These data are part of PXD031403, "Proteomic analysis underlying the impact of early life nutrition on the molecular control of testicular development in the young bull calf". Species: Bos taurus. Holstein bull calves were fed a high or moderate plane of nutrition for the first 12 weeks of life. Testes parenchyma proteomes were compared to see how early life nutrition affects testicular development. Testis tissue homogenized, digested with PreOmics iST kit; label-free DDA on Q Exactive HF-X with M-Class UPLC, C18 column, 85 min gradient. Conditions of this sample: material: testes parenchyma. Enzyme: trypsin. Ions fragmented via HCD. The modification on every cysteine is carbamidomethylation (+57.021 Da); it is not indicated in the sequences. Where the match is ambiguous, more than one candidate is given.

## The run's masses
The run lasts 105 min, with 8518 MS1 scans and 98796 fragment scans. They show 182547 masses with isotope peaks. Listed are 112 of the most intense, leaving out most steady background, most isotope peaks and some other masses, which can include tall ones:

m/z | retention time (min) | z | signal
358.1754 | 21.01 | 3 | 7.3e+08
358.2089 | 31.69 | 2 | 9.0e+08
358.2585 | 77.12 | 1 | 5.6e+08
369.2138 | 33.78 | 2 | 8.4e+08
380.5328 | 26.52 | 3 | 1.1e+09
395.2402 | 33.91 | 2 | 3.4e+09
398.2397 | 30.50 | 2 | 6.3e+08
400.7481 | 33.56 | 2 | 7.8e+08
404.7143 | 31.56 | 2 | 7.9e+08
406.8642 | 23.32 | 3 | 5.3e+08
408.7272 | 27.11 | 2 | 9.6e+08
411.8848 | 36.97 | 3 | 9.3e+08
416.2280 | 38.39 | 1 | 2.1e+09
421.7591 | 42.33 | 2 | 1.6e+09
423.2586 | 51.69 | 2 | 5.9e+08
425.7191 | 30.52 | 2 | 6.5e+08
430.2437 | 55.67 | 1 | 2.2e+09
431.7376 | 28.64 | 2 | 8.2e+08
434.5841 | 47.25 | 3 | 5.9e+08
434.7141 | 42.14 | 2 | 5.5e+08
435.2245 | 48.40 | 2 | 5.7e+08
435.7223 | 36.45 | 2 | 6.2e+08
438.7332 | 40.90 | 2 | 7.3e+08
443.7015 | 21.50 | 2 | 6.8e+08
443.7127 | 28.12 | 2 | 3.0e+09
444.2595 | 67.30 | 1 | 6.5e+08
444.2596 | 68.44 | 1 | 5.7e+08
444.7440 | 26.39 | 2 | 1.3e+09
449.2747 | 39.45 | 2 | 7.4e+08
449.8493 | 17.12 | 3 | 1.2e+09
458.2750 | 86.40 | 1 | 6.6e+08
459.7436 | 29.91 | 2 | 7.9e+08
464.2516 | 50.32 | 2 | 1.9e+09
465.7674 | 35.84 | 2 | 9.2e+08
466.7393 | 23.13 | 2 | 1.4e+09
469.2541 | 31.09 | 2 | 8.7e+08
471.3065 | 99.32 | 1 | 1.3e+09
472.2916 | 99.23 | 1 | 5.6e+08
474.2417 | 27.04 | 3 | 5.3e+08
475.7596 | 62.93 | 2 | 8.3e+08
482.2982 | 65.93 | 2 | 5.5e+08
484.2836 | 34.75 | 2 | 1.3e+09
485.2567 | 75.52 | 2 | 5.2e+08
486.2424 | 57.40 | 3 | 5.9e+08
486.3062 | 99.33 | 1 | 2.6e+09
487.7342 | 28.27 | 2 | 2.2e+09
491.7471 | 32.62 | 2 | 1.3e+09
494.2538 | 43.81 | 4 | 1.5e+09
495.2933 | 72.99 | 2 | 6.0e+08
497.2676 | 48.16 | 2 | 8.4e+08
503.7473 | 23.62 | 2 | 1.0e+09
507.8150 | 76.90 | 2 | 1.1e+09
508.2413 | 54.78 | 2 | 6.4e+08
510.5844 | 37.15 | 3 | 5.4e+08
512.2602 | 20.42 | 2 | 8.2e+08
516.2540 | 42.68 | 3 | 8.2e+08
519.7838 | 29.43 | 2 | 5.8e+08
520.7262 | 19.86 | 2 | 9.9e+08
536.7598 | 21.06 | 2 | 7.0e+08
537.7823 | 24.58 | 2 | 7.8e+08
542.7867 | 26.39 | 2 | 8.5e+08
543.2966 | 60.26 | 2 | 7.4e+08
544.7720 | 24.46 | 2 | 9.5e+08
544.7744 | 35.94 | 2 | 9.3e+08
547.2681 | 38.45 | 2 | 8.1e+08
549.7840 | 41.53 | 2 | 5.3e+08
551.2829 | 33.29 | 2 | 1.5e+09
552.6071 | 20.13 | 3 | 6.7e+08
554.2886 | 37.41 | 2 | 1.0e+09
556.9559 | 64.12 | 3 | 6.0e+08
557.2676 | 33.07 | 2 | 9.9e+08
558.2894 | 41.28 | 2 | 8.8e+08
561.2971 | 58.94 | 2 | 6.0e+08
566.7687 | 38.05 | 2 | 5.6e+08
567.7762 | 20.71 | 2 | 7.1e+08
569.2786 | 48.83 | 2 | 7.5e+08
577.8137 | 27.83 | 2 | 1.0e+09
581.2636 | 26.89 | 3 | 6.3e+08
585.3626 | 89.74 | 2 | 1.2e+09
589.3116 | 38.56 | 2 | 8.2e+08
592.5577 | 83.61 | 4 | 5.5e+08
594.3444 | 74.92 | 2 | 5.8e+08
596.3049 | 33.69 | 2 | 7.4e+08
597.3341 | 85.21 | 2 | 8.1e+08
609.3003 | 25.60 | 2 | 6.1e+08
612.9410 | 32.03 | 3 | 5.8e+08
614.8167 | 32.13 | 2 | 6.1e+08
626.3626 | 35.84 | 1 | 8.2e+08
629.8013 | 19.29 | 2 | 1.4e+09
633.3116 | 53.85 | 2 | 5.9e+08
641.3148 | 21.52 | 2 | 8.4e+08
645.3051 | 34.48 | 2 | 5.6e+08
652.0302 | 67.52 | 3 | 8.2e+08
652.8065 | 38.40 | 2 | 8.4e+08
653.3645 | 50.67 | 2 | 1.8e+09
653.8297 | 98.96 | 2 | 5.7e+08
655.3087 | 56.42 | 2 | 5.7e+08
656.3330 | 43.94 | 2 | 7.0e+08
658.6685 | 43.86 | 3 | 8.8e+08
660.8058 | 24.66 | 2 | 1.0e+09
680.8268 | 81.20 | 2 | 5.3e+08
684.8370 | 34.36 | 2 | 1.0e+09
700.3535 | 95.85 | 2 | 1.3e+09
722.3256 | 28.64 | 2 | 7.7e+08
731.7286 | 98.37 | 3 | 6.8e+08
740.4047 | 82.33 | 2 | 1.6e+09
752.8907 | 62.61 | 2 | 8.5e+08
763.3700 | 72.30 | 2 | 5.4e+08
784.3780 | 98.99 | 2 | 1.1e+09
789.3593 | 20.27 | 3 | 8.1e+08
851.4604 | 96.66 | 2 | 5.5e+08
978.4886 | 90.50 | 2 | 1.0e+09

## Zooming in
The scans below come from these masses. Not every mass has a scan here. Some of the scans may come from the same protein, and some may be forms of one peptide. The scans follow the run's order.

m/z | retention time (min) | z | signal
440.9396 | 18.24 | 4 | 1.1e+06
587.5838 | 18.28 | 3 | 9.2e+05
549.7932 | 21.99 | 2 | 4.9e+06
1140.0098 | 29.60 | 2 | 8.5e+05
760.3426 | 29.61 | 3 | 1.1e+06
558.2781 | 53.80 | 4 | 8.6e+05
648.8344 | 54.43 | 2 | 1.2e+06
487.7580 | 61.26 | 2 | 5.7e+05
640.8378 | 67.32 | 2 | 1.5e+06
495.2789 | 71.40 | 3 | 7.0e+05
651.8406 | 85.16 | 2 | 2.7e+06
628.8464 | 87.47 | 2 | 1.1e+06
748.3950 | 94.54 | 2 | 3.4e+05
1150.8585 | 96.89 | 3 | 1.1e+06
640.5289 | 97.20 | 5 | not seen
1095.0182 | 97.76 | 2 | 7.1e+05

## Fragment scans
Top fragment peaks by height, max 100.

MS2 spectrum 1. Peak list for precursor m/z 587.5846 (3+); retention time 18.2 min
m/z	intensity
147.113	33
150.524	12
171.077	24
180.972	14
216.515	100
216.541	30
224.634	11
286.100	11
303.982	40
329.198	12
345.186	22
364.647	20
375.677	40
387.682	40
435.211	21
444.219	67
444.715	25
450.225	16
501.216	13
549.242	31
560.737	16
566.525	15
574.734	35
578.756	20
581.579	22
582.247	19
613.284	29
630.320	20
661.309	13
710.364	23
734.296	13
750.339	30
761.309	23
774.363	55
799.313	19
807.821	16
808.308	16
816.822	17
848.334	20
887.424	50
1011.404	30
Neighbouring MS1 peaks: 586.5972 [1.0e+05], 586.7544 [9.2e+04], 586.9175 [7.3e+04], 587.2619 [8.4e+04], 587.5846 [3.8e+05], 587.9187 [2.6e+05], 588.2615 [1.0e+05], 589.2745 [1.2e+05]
Suggested sequence: DSGRSEESYHYSSEK (high)
Protein: Double-stranded RNA-specific adenosine deaminase (ADAR, A0A3Q1LRE3)
Assigned peaks: y(1) = 147.113; y(6)(2+) = 375.677; y(4) = 450.225; y(14)(3+) = 549.242; b(10)(2+) = 574.734; precursor-H2O(3+) = 581.579; y(5) = 613.284; b(13)-H2O(2+) = 734.296; y(6) = 750.339; b(7) = 761.309; b(14)-NH3(2+) = 799.313; b(14)(2+) = 807.821; b(8) = 848.334; b(9) = 1011.404

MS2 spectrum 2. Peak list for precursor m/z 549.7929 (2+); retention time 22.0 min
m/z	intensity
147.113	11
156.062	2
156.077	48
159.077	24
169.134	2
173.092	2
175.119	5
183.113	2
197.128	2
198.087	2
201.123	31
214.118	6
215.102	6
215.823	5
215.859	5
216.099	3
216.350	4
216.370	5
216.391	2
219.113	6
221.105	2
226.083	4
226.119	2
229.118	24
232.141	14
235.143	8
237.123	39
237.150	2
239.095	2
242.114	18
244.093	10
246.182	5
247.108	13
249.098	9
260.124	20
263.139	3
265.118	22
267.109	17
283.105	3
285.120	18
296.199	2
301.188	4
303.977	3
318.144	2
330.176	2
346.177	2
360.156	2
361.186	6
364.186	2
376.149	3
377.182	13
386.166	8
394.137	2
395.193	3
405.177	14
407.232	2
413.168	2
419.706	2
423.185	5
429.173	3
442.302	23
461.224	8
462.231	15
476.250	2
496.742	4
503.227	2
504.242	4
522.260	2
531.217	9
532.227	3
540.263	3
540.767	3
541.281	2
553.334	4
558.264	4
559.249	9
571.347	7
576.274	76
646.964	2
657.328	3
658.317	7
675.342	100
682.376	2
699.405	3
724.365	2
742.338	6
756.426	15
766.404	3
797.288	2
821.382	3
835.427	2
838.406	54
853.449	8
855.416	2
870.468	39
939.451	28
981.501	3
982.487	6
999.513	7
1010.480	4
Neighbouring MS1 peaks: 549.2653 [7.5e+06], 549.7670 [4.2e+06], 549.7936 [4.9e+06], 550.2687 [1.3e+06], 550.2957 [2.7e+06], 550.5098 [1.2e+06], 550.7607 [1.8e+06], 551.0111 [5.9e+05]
Suggested sequence: VENGQEPVVK (very high)
Protein: Double-stranded RNA-specific adenosine deaminase (ADAR, A0A3Q1LRE3)
Assigned peaks: y(1) = 147.113; a(2) = 201.123; b(2) = 229.118; y(2) = 246.182; y(4) = 442.302; precursor-NH3(2+) = 541.281; y(5)-H2O = 553.334; y(5) = 571.347; y(6)-NH3 = 682.376; y(6) = 699.405; y(7) = 756.426; y(8)-NH3 = 853.449; y(8) = 870.468; y(9)-H2O = 981.501; y(9)-NH3 = 982.487; y(9) = 999.513

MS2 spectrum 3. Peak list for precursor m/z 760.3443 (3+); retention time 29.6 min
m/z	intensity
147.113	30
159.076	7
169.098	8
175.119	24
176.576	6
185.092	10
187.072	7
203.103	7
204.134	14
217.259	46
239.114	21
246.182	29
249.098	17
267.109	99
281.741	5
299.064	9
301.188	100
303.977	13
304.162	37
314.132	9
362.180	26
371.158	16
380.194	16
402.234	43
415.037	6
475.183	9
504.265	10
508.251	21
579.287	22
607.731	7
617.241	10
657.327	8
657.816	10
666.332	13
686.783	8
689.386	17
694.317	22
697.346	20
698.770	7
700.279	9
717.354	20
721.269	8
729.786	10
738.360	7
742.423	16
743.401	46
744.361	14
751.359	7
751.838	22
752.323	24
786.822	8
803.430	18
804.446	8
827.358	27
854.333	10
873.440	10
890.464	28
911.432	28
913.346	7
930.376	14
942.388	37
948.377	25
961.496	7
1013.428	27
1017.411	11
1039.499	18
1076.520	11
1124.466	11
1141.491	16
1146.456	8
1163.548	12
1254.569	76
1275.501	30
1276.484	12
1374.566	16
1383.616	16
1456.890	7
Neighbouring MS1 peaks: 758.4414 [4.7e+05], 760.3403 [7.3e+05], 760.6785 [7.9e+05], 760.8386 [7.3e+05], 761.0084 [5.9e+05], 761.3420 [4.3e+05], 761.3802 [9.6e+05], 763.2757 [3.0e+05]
Suggested sequence: TTEGPTCNSPASDASNSTVTPGK (very high)
Protein: Double-stranded RNA-specific adenosine deaminase (ADAR, A0A3Q1LRE3)
Assigned peaks: y(1) = 147.113; b(2)-H2O = 185.092; b(2) = 203.103; y(2) = 204.134; y(3) = 301.188; b(3)-H2O = 314.132; b(4)-H2O = 371.158; y(4) = 402.234; y(14)-H2O(2+) = 657.327; y(14)-NH3(2+) = 657.816; y(14)(2+) = 666.332; y(7) = 689.386; y(8) = 803.430; y(9)-NH3 = 873.440; y(9) = 890.464; b(9)-H2O = 930.376; b(9) = 948.377; y(10) = 961.496; y(11) = 1076.520; y(12) = 1163.548
Further peaks fit a co-eluting peptide: HELQANCYEEVK (2+, m/z 760.35): y(2) = 246.182; b(2) = 267.109; b(3) = 380.194; y(4) = 504.265; b(4) = 508.251; b(5) = 579.287; y(6) = 827.358

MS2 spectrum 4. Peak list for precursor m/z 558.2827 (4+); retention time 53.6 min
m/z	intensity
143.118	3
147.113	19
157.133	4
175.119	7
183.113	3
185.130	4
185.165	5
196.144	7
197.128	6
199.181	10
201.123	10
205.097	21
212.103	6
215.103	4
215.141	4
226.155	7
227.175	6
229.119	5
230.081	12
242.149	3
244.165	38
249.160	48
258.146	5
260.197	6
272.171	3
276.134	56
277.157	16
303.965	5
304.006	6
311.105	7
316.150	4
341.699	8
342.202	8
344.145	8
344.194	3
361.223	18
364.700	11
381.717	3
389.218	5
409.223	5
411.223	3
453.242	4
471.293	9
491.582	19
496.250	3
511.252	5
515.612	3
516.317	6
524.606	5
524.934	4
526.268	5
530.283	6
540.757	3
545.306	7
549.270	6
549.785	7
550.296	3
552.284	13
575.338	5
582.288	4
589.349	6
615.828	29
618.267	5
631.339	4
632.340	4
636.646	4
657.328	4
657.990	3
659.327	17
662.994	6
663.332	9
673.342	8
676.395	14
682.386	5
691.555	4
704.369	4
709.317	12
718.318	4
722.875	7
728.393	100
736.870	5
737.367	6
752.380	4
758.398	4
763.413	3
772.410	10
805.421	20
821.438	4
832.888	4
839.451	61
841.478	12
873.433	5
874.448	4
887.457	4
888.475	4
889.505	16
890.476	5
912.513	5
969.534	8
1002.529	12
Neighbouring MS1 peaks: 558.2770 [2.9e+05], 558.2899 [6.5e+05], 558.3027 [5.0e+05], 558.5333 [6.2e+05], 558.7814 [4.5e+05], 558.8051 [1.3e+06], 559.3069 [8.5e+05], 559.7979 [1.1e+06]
Suggested sequence: SSHAICNAQHELSLPNPVQK (high)
Protein: G kinase-anchoring protein 1 (GKAP1, Q32LE2)
Assigned peaks: y(1) = 147.113; y(2)-NH3 = 258.146; y(6)(2+) = 341.699; y(4) = 471.293; b(5) = 496.250; b(15)(3+) = 549.270; b(11)(2+) = 618.267; y(11)(2+) = 631.339; y(6) = 682.386; b(13)-H2O(2+) = 709.317; b(13)(2+) = 718.318
Further peaks fit a co-eluting peptide: FGALPDQGIAK (2+, m/z 558.81): b(2) = 205.097; b(3) = 276.134; b(4) = 389.218; y(5) = 516.317; y(7) = 728.393; y(8) = 841.478; y(9) = 912.513; y(10) = 969.534

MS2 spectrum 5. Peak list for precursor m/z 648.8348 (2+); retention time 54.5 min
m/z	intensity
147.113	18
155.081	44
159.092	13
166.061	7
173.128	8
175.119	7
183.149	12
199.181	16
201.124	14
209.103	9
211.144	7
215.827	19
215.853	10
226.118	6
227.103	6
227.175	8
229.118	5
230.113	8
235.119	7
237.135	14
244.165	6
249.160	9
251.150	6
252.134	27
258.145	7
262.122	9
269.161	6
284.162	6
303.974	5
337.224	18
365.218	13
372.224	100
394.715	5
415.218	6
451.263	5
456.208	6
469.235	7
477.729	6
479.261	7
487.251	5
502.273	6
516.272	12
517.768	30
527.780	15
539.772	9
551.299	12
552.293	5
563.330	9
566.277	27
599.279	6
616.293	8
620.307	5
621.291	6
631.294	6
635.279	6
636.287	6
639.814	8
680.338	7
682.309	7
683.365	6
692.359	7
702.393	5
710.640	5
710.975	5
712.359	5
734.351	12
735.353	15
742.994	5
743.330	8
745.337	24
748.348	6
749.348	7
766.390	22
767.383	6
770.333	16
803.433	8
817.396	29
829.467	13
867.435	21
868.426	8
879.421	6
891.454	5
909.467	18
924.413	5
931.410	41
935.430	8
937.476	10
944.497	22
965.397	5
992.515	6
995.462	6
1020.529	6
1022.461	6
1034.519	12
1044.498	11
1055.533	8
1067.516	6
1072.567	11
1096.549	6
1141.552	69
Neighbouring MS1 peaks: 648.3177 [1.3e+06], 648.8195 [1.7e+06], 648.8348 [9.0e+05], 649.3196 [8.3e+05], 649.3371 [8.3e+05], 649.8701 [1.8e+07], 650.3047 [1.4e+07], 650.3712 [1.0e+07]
Suggested sequence: VTTQTSLPM(ox)FR (high)
Protein: Sorting nexin-1 (SNX1, Q05B62)
Assigned peaks: a(2) = 173.128; y(1) = 175.119; b(2) = 201.124; b(3)-H2O = 284.162; y(9)-H2O(2+) = 539.772; y(4) = 566.277; y(6)-CH4SO = 702.393; y(6) = 766.390; y(7) = 867.435; y(9) = 1096.549
Further peaks fit a co-eluting peptide: GPPLWEEDPGAK (2+, m/z 648.32): y(1) = 147.113; b(2) = 155.081; b(3) = 252.134; b(4) = 365.218; y(4) = 372.224; y(5) = 487.251; b(5) = 551.299; y(6) = 616.293; b(6) = 680.338; y(7) = 745.337; b(8) = 924.413; y(8) = 931.410; y(9) = 1044.498; y(10) = 1141.552

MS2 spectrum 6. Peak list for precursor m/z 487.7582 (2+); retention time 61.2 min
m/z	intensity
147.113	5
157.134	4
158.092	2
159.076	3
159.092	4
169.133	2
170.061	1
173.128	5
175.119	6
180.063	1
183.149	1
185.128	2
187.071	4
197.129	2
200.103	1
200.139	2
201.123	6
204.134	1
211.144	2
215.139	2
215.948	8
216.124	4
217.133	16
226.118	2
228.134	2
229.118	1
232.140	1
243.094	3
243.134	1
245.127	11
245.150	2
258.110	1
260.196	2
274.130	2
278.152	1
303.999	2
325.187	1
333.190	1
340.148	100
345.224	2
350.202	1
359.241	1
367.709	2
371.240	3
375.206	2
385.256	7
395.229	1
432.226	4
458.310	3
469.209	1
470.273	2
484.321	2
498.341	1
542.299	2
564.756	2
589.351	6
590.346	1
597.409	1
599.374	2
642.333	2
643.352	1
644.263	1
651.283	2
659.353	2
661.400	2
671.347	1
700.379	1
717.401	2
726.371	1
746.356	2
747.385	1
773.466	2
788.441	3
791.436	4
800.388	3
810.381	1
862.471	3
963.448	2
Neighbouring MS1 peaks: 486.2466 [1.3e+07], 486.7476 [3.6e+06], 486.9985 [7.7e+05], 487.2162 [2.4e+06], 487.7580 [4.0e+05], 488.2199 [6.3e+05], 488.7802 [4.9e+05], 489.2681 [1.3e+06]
Suggested sequence: DAAQMLLGR (high)
Protein: DNA repair protein SWI5 homolog (SWI5, G5E6J4)
Assigned peaks: y(1)-NH3 = 158.092; a(2) = 159.076; y(1) = 175.119; b(2) = 187.071; y(2) = 232.140; b(3) = 258.110; y(3) = 345.224; y(4) = 458.310; y(5) = 589.351; y(6)-NH3 = 700.379; y(6) = 717.401; y(7) = 788.441; b(8) = 800.388

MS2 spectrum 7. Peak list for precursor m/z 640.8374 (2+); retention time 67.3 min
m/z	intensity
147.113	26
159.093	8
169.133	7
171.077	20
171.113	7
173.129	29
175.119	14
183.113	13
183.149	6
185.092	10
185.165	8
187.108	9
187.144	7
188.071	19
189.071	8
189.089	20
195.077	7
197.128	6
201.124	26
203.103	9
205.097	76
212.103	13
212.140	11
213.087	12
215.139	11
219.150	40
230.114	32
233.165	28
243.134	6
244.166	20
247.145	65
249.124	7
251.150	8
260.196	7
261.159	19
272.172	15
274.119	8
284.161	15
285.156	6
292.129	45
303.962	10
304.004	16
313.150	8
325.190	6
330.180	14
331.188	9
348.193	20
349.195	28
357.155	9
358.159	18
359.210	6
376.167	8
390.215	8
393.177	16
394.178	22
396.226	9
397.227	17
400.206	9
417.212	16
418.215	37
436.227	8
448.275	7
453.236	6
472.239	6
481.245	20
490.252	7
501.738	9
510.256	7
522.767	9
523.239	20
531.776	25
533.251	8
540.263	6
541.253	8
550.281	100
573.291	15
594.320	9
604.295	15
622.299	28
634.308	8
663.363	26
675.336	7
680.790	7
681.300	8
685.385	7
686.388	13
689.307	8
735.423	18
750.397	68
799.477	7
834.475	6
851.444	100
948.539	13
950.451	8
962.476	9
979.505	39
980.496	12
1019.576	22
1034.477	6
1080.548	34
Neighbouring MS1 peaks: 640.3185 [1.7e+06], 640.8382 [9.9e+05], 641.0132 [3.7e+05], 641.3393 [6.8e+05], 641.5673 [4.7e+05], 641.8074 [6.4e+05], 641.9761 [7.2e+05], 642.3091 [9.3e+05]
Against scan 5, this peptide measures about 15.99 Da lighter. Shared peaks include scan 5's b(2) and y(1). Shifted by that mass: scan 5's y(4) to 550.281, y(6) to 750.397, y(7) to 851.444, y(9) to 1080.548.
Suggested sequence: VTTQTSLPMFR (very high)
Protein: Sorting nexin-1 (SNX1, Q05B62)
Assigned peaks: a(2) = 173.129; y(1) = 175.119; b(2)-H2O = 183.113; b(2) = 201.124; b(3)-H2O = 284.161; int. PMF = 376.167; y(8)-H2O(2+) = 481.245; y(8)(2+) = 490.252; y(9)-H2O(2+) = 531.776; y(4)-NH3 = 533.251; y(4) = 550.281; y(5) = 663.363; y(6) = 750.397; y(7) = 851.444; y(8)-NH3 = 962.476; y(8) = 979.505; y(9) = 1080.548

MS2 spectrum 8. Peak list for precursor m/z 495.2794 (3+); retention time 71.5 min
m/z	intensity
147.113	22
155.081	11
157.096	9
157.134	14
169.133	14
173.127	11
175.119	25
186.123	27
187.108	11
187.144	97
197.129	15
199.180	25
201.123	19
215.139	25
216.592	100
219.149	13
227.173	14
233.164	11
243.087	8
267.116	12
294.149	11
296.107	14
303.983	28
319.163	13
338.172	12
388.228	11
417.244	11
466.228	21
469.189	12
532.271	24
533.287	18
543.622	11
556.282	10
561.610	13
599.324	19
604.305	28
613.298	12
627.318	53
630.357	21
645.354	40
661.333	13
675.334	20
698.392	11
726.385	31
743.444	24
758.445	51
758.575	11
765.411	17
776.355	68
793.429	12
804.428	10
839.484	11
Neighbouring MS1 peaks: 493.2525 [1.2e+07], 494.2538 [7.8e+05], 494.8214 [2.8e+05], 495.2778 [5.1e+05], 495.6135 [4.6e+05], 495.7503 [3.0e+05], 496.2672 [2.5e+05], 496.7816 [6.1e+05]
Suggested sequence: ARDVNAVLIDLER (very high)
Protein: Double-stranded RNA-specific adenosine deaminase (ADAR, A0A3Q1LRE3)
Assigned peaks: y(1) = 175.119; y(3) = 417.244; y(4) = 532.271; b(5) = 556.282; a(6) = 599.324; b(6) = 627.318; y(5) = 645.354; a(7) = 698.392; b(7) = 726.385; y(6) = 758.445

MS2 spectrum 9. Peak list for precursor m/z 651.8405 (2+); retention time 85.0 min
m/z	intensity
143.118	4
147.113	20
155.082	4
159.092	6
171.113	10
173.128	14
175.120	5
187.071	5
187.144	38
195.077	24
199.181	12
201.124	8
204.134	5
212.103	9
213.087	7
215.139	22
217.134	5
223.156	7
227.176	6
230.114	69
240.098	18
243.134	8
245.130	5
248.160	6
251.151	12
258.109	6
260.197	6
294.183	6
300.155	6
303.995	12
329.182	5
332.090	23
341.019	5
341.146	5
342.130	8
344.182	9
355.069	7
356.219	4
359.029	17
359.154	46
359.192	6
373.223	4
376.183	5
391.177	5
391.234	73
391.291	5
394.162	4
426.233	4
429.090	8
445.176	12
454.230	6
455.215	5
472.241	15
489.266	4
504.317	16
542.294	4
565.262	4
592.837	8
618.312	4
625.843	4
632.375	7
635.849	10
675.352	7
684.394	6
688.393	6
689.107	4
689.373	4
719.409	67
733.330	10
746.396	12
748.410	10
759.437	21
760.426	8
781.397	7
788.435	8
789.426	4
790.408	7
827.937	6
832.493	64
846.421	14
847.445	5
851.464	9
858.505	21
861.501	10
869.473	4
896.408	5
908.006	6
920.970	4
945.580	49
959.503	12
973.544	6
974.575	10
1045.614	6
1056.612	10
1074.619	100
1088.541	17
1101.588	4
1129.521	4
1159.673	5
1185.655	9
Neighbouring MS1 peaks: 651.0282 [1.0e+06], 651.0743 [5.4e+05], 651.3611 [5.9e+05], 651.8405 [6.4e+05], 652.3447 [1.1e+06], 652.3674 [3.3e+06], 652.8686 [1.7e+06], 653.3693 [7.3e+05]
Suggested sequence: TLELLDELGDGK (very high)
Protein: Double-stranded RNA-specific adenosine deaminase (ADAR, A0A3Q1LRE3)
Assigned peaks: y(1) = 147.113; a(2) = 187.144; y(2) = 204.134; b(2) = 215.139; b(3) = 344.182; y(4)-NH3 = 359.154; y(4) = 376.183; y(5)-NH3 = 472.241; y(5) = 489.266; y(6) = 618.312; y(7) = 733.330; y(8) = 846.421; y(9) = 959.503; y(10) = 1088.541
Further peaks fit a co-eluting peptide: TQELLSQLPFK (2+, m/z 652.37): b(2) = 230.114; y(2) = 294.183; y(3) = 391.234; y(4) = 504.317; y(5) = 632.375; y(6) = 719.409; y(7) = 832.493; y(8) = 945.580; y(9) = 1074.619

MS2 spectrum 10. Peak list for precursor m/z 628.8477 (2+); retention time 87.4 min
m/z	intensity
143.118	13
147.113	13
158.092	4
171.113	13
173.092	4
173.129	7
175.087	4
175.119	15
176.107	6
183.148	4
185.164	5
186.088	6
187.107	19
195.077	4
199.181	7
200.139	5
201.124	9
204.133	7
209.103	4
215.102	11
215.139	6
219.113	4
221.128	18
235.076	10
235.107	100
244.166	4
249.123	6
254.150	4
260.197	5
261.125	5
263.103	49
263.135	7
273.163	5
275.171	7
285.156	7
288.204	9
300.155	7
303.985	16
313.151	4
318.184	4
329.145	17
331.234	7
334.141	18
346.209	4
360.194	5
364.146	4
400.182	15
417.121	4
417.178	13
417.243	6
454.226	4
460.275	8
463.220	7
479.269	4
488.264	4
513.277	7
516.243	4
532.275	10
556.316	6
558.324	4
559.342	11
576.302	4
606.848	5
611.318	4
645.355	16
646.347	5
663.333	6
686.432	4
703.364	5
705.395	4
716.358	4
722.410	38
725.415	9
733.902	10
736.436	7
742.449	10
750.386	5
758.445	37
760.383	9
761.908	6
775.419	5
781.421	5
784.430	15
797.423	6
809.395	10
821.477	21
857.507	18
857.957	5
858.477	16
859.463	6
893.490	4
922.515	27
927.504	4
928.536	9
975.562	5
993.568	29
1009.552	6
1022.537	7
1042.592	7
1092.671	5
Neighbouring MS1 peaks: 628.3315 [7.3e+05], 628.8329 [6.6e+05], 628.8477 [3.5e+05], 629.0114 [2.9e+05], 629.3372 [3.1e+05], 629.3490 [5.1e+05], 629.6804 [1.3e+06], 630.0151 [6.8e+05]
Against scan 8, this peptide measures about 227.14 Da lighter. The peaks in common include scan 8's y(1), y(3), y(4), y(5) and y(6). Shifted by that mass: that scan's b(5) to 329.145 (b(3) here), b(6) to 400.182 (b(4) here).
Suggested sequence: DVNAVLIDLER (very high)
Protein: Double-stranded RNA-specific adenosine deaminase (ADAR, A0A3Q1LRE3)
Assigned peaks: y(1)-NH3 = 158.092; y(1) = 175.119; a(2) = 187.107; b(2) = 215.102; b(3) = 329.145; b(4) = 400.182; y(3) = 417.243; y(9)-NH3(2+) = 513.277; y(4) = 532.275; y(5) = 645.355; b(7) = 725.415; y(6) = 758.445; y(7) = 857.507; y(8) = 928.536; y(9) = 1042.592
Further peaks fit a co-eluting peptide: DFATVYVEAIK (2+, m/z 628.33): y(1) = 147.113; y(2) = 260.197; b(2) = 263.103; y(3) = 331.234; b(3) = 334.141; y(4) = 460.275; y(5) = 559.342; y(6) = 722.410; y(7) = 821.477

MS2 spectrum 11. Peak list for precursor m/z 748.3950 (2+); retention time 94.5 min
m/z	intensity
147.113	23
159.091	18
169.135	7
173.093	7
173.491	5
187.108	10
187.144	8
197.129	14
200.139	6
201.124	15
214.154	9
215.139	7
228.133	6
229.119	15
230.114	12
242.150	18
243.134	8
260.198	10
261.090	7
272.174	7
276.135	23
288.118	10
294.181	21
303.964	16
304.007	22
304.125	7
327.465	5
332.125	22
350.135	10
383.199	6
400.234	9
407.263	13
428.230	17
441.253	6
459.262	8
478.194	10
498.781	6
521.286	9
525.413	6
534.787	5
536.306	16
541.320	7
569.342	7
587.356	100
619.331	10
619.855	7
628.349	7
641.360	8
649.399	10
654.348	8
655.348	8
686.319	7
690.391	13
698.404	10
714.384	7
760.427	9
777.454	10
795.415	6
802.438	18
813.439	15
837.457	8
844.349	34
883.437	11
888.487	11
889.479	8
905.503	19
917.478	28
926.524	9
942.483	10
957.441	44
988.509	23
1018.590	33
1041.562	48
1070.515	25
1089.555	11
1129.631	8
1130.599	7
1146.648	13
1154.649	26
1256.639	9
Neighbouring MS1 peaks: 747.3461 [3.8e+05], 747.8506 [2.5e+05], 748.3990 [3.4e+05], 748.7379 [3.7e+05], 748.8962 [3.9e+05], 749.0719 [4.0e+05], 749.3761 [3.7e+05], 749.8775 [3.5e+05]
Suggested sequence: DSFQLQQIEFLK (very high)
Protein: Double-stranded RNA-specific adenosine deaminase (ADAR, A0A3Q1LRE3)
Assigned peaks: y(1) = 147.113; y(2) = 260.198; b(3)-H2O = 332.125; b(3) = 350.135; y(3) = 407.263; b(4) = 478.194; y(4) = 536.306; y(5) = 649.399; y(6)-NH3 = 760.427; y(6) = 777.454; y(7)-NH3 = 888.487; y(7) = 905.503; b(8)-H2O = 942.483; y(8) = 1018.590; y(9)-NH3 = 1129.631; y(9) = 1146.648
Further peaks fit a co-eluting peptide: VSLERLDLDLTADSQPPVFK (3+, m/z 748.40): b(2) = 187.108; y(2) = 294.181; y(5) = 587.356; y(8) = 917.478; y(9) = 988.509; b(9) = 1041.562; y(10) = 1089.555; b(10) = 1154.649

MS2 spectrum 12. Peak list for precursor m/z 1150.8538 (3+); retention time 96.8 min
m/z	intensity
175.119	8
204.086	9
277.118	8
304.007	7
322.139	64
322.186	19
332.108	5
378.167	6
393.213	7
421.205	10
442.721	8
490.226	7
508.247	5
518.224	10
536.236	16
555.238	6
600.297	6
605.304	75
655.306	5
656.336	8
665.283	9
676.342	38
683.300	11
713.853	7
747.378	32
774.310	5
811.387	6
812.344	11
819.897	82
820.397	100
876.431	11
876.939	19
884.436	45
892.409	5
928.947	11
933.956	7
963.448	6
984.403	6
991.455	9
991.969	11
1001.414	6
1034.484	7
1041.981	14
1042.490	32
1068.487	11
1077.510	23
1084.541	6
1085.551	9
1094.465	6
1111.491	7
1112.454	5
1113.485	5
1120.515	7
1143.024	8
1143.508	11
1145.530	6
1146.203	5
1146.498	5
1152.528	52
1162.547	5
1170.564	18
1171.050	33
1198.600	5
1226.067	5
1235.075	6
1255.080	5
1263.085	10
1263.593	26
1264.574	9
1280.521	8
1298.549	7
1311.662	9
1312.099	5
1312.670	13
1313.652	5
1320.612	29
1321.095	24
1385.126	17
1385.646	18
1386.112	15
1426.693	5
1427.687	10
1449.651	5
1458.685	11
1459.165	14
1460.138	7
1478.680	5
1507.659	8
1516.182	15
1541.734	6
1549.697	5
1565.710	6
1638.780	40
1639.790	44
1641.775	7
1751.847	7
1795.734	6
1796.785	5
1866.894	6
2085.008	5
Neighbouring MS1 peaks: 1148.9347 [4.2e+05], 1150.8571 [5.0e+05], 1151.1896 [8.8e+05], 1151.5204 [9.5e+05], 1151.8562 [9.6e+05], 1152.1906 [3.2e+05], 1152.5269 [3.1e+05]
Suggested sequence: TGYVDFENGQWATDDIPDDLNSIHAAPGEFR (very high)
Protein: Double-stranded RNA-specific adenosine deaminase (ADAR, A0A3Q1LRE3)
Assigned peaks: y(1) = 175.119; int. FE = 277.118; b(3) = 322.139; y(2) = 322.186; int. TDD = 332.108; int. YVD = 378.167; a(4) = 393.213; b(4) = 421.205; y(8)(2+) = 442.721; y(4) = 508.247; b(5)-H2O = 518.224; b(5) = 536.236; int. PDDLN = 555.238; y(5) = 605.304; a(6) = 655.306; y(12)(2+) = 656.336; b(6)-H2O = 665.283; y(6) = 676.342; b(6) = 683.300; y(13)(2+) = 713.853; y(7) = 747.378; y(15)-NH3(2+) = 811.387; b(7) = 812.344; y(15)(2+) = 819.897; y(15)(2+) M+1 = 820.397; y(16)(2+) = 876.431; y(16)(2+) M+1 = 876.939; y(8) = 884.436; y(17)(2+) = 933.956; y(18)(2+) = 991.455; y(19)(2+) = 1041.981; y(19)(2+) M+1 = 1042.490; y(20)-H2O(2+) = 1068.487; y(20)(2+) = 1077.510; y(10) = 1084.541; b(10) = 1111.491; y(21)(2+) = 1170.564; y(11) = 1198.600; y(22)-NH3(2+) = 1226.067; y(23)(2+) = 1263.085; y(23)(2+) M+1 = 1263.593; b(11)-NH3 = 1280.521; y(12) = 1311.662; y(12) M+1 = 1312.670; y(13) = 1426.693; y(26)-NH3(2+) = 1449.651; y(14) = 1541.734; y(15) = 1638.780; y(15) M+1 = 1639.790; y(16) = 1751.847; b(16)-NH3 = 1795.734; y(17) = 1866.894

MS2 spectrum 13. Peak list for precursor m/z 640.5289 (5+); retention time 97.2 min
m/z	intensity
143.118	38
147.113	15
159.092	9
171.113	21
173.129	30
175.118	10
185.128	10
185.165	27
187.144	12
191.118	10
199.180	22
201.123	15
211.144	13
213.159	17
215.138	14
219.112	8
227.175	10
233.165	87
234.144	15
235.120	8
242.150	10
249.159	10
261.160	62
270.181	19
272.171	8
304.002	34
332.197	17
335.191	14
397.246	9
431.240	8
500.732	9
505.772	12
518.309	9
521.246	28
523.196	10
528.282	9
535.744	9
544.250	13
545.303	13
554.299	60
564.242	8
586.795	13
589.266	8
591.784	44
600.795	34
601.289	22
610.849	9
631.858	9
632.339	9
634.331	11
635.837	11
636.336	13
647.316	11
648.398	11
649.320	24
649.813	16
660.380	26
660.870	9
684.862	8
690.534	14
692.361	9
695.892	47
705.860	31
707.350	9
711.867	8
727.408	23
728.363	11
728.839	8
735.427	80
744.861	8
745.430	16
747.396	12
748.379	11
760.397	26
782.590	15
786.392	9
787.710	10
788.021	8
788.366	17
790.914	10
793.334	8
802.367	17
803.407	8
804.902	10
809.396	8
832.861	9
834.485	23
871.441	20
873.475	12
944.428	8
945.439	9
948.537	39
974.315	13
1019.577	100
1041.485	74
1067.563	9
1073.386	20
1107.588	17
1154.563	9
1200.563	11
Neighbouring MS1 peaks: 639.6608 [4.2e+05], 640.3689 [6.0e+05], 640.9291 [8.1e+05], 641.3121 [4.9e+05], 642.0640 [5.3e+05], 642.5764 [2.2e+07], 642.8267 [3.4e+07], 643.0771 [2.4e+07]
Suggested sequence: SHQDNHPLASLPLLGYSLTIPSESEDIHK (high)
Protein: FERM, ARHGEF and pleckstrin domain-containing protein 1 (FARP1, A0ABI0P3S2)
Assigned peaks: y(1) = 147.113; b(9)(2+) = 500.732; y(9)(2+) = 521.246; b(10)-NH3(2+) = 535.744; b(10)(2+) = 544.250; b(11)-H2O(2+) = 591.784; b(11)(2+) = 600.795; b(12)(2+) = 649.320; y(12)(2+) = 684.862; b(13)(2+) = 705.860; y(6) = 728.363; b(15)(2+) = 790.914; y(8) = 944.428; y(8) M+1 = 945.439; y(9) = 1041.485; y(10) = 1154.563; b(11) = 1200.563
Further peaks fit a co-eluting peptide: FLANVSTVLTSK (2+, m/z 640.37): y(2) = 234.144; b(2) = 261.160; b(3) = 332.197; y(3) = 335.191; b(6) = 632.339; y(7) = 735.427; y(9) = 948.537; y(10) = 1019.577

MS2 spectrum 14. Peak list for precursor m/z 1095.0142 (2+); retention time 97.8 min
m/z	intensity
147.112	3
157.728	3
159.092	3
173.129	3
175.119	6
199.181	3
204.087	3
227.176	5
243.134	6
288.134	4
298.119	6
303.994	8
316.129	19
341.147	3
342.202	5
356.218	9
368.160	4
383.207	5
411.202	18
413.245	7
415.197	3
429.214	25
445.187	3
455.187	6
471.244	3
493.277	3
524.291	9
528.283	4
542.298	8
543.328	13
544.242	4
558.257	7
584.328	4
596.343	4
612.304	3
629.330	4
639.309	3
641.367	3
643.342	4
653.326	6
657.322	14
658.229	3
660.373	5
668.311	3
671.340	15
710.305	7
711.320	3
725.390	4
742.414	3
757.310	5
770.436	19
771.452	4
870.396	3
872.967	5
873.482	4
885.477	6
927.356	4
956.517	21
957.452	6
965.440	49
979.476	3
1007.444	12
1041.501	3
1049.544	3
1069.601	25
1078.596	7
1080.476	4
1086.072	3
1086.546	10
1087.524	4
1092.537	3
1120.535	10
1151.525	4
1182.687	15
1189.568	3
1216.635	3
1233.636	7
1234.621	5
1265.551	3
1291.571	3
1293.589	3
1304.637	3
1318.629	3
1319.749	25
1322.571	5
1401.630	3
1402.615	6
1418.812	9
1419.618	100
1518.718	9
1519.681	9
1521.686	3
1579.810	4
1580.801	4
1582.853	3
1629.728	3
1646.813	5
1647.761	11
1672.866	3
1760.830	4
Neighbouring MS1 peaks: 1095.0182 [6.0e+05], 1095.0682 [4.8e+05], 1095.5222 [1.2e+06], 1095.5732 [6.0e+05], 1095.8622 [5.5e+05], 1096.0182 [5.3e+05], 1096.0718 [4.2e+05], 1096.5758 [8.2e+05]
Suggested sequence: EWLIEVPGNADPMEDQFAK (very high)
Protein: Ribosome biogenesis regulatory protein (RRS1, F1MPT7)
Assigned peaks: y(1) = 147.112; imm. W = 159.092; int. LI-CO = 199.181; int. LI = 227.176; int. IE = 243.134; a(2) = 288.134; b(2)-H2O = 298.119; b(2) = 316.129; int. IEV = 342.202; int. LIE = 356.218; b(3)-H2O = 411.202; b(3) = 429.214; int. PGNAD = 455.187; y(4) = 493.277; b(4)-H2O = 524.291; b(4) = 542.298; a(5) = 643.342; b(5)-H2O = 653.326; b(5) = 671.340; y(13)(2+) = 710.305; y(8) = 965.440; y(9) = 1080.476; b(10)-NH3 = 1092.537; y(10) = 1151.525; y(11) = 1265.551; b(12)-NH3 = 1304.637; y(12) = 1322.571; y(13)-H2O = 1401.630; y(13)-NH3 = 1402.615; y(13) = 1419.618; y(14) = 1518.718; y(15)-H2O = 1629.728; y(15) = 1647.761; y(16) = 1760.830

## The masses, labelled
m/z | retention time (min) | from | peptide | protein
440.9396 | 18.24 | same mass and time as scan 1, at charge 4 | DSGRSEESYHYSSEK | ADAR
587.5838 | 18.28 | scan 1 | DSGRSEESYHYSSEK | ADAR
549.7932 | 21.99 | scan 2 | VENGQEPVVK | ADAR
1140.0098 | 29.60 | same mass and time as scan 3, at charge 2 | TTEGPTCNSPASDASNSTVTPGK | ADAR
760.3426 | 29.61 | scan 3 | TTEGPTCNSPASDASNSTVTPGK | ADAR
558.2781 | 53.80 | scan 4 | SSHAICNAQHELSLPNPVQK | GKAP1
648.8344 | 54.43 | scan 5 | VTTQTSLPM(ox)FR | SNX1
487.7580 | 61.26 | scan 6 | DAAQMLLGR | SWI5
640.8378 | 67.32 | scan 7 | VTTQTSLPMFR | SNX1
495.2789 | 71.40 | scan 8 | ARDVNAVLIDLER | ADAR
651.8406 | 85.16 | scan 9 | TLELLDELGDGK | ADAR
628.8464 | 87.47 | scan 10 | DVNAVLIDLER | ADAR
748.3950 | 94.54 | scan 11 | DSFQLQQIEFLK | ADAR
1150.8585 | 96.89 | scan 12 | TGYVDFENGQWATDDIPDDLNSIHAAPGEFR | ADAR
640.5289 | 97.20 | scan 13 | SHQDNHPLASLPLLGYSLTIPSESEDIHK | FARP1
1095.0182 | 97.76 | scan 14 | EWLIEVPGNADPMEDQFAK | RRS1

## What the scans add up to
- Scans 1, 2, 3, 8, 9, 10, 11 and 12: 8 peptides of Double-stranded RNA-specific adenosine deaminase (ADAR, A0A3Q1LRE3). These scans cover residues 37-48, 111-122, 246-258, 306-338, 364-394 and 497-511 of its 1120 residues.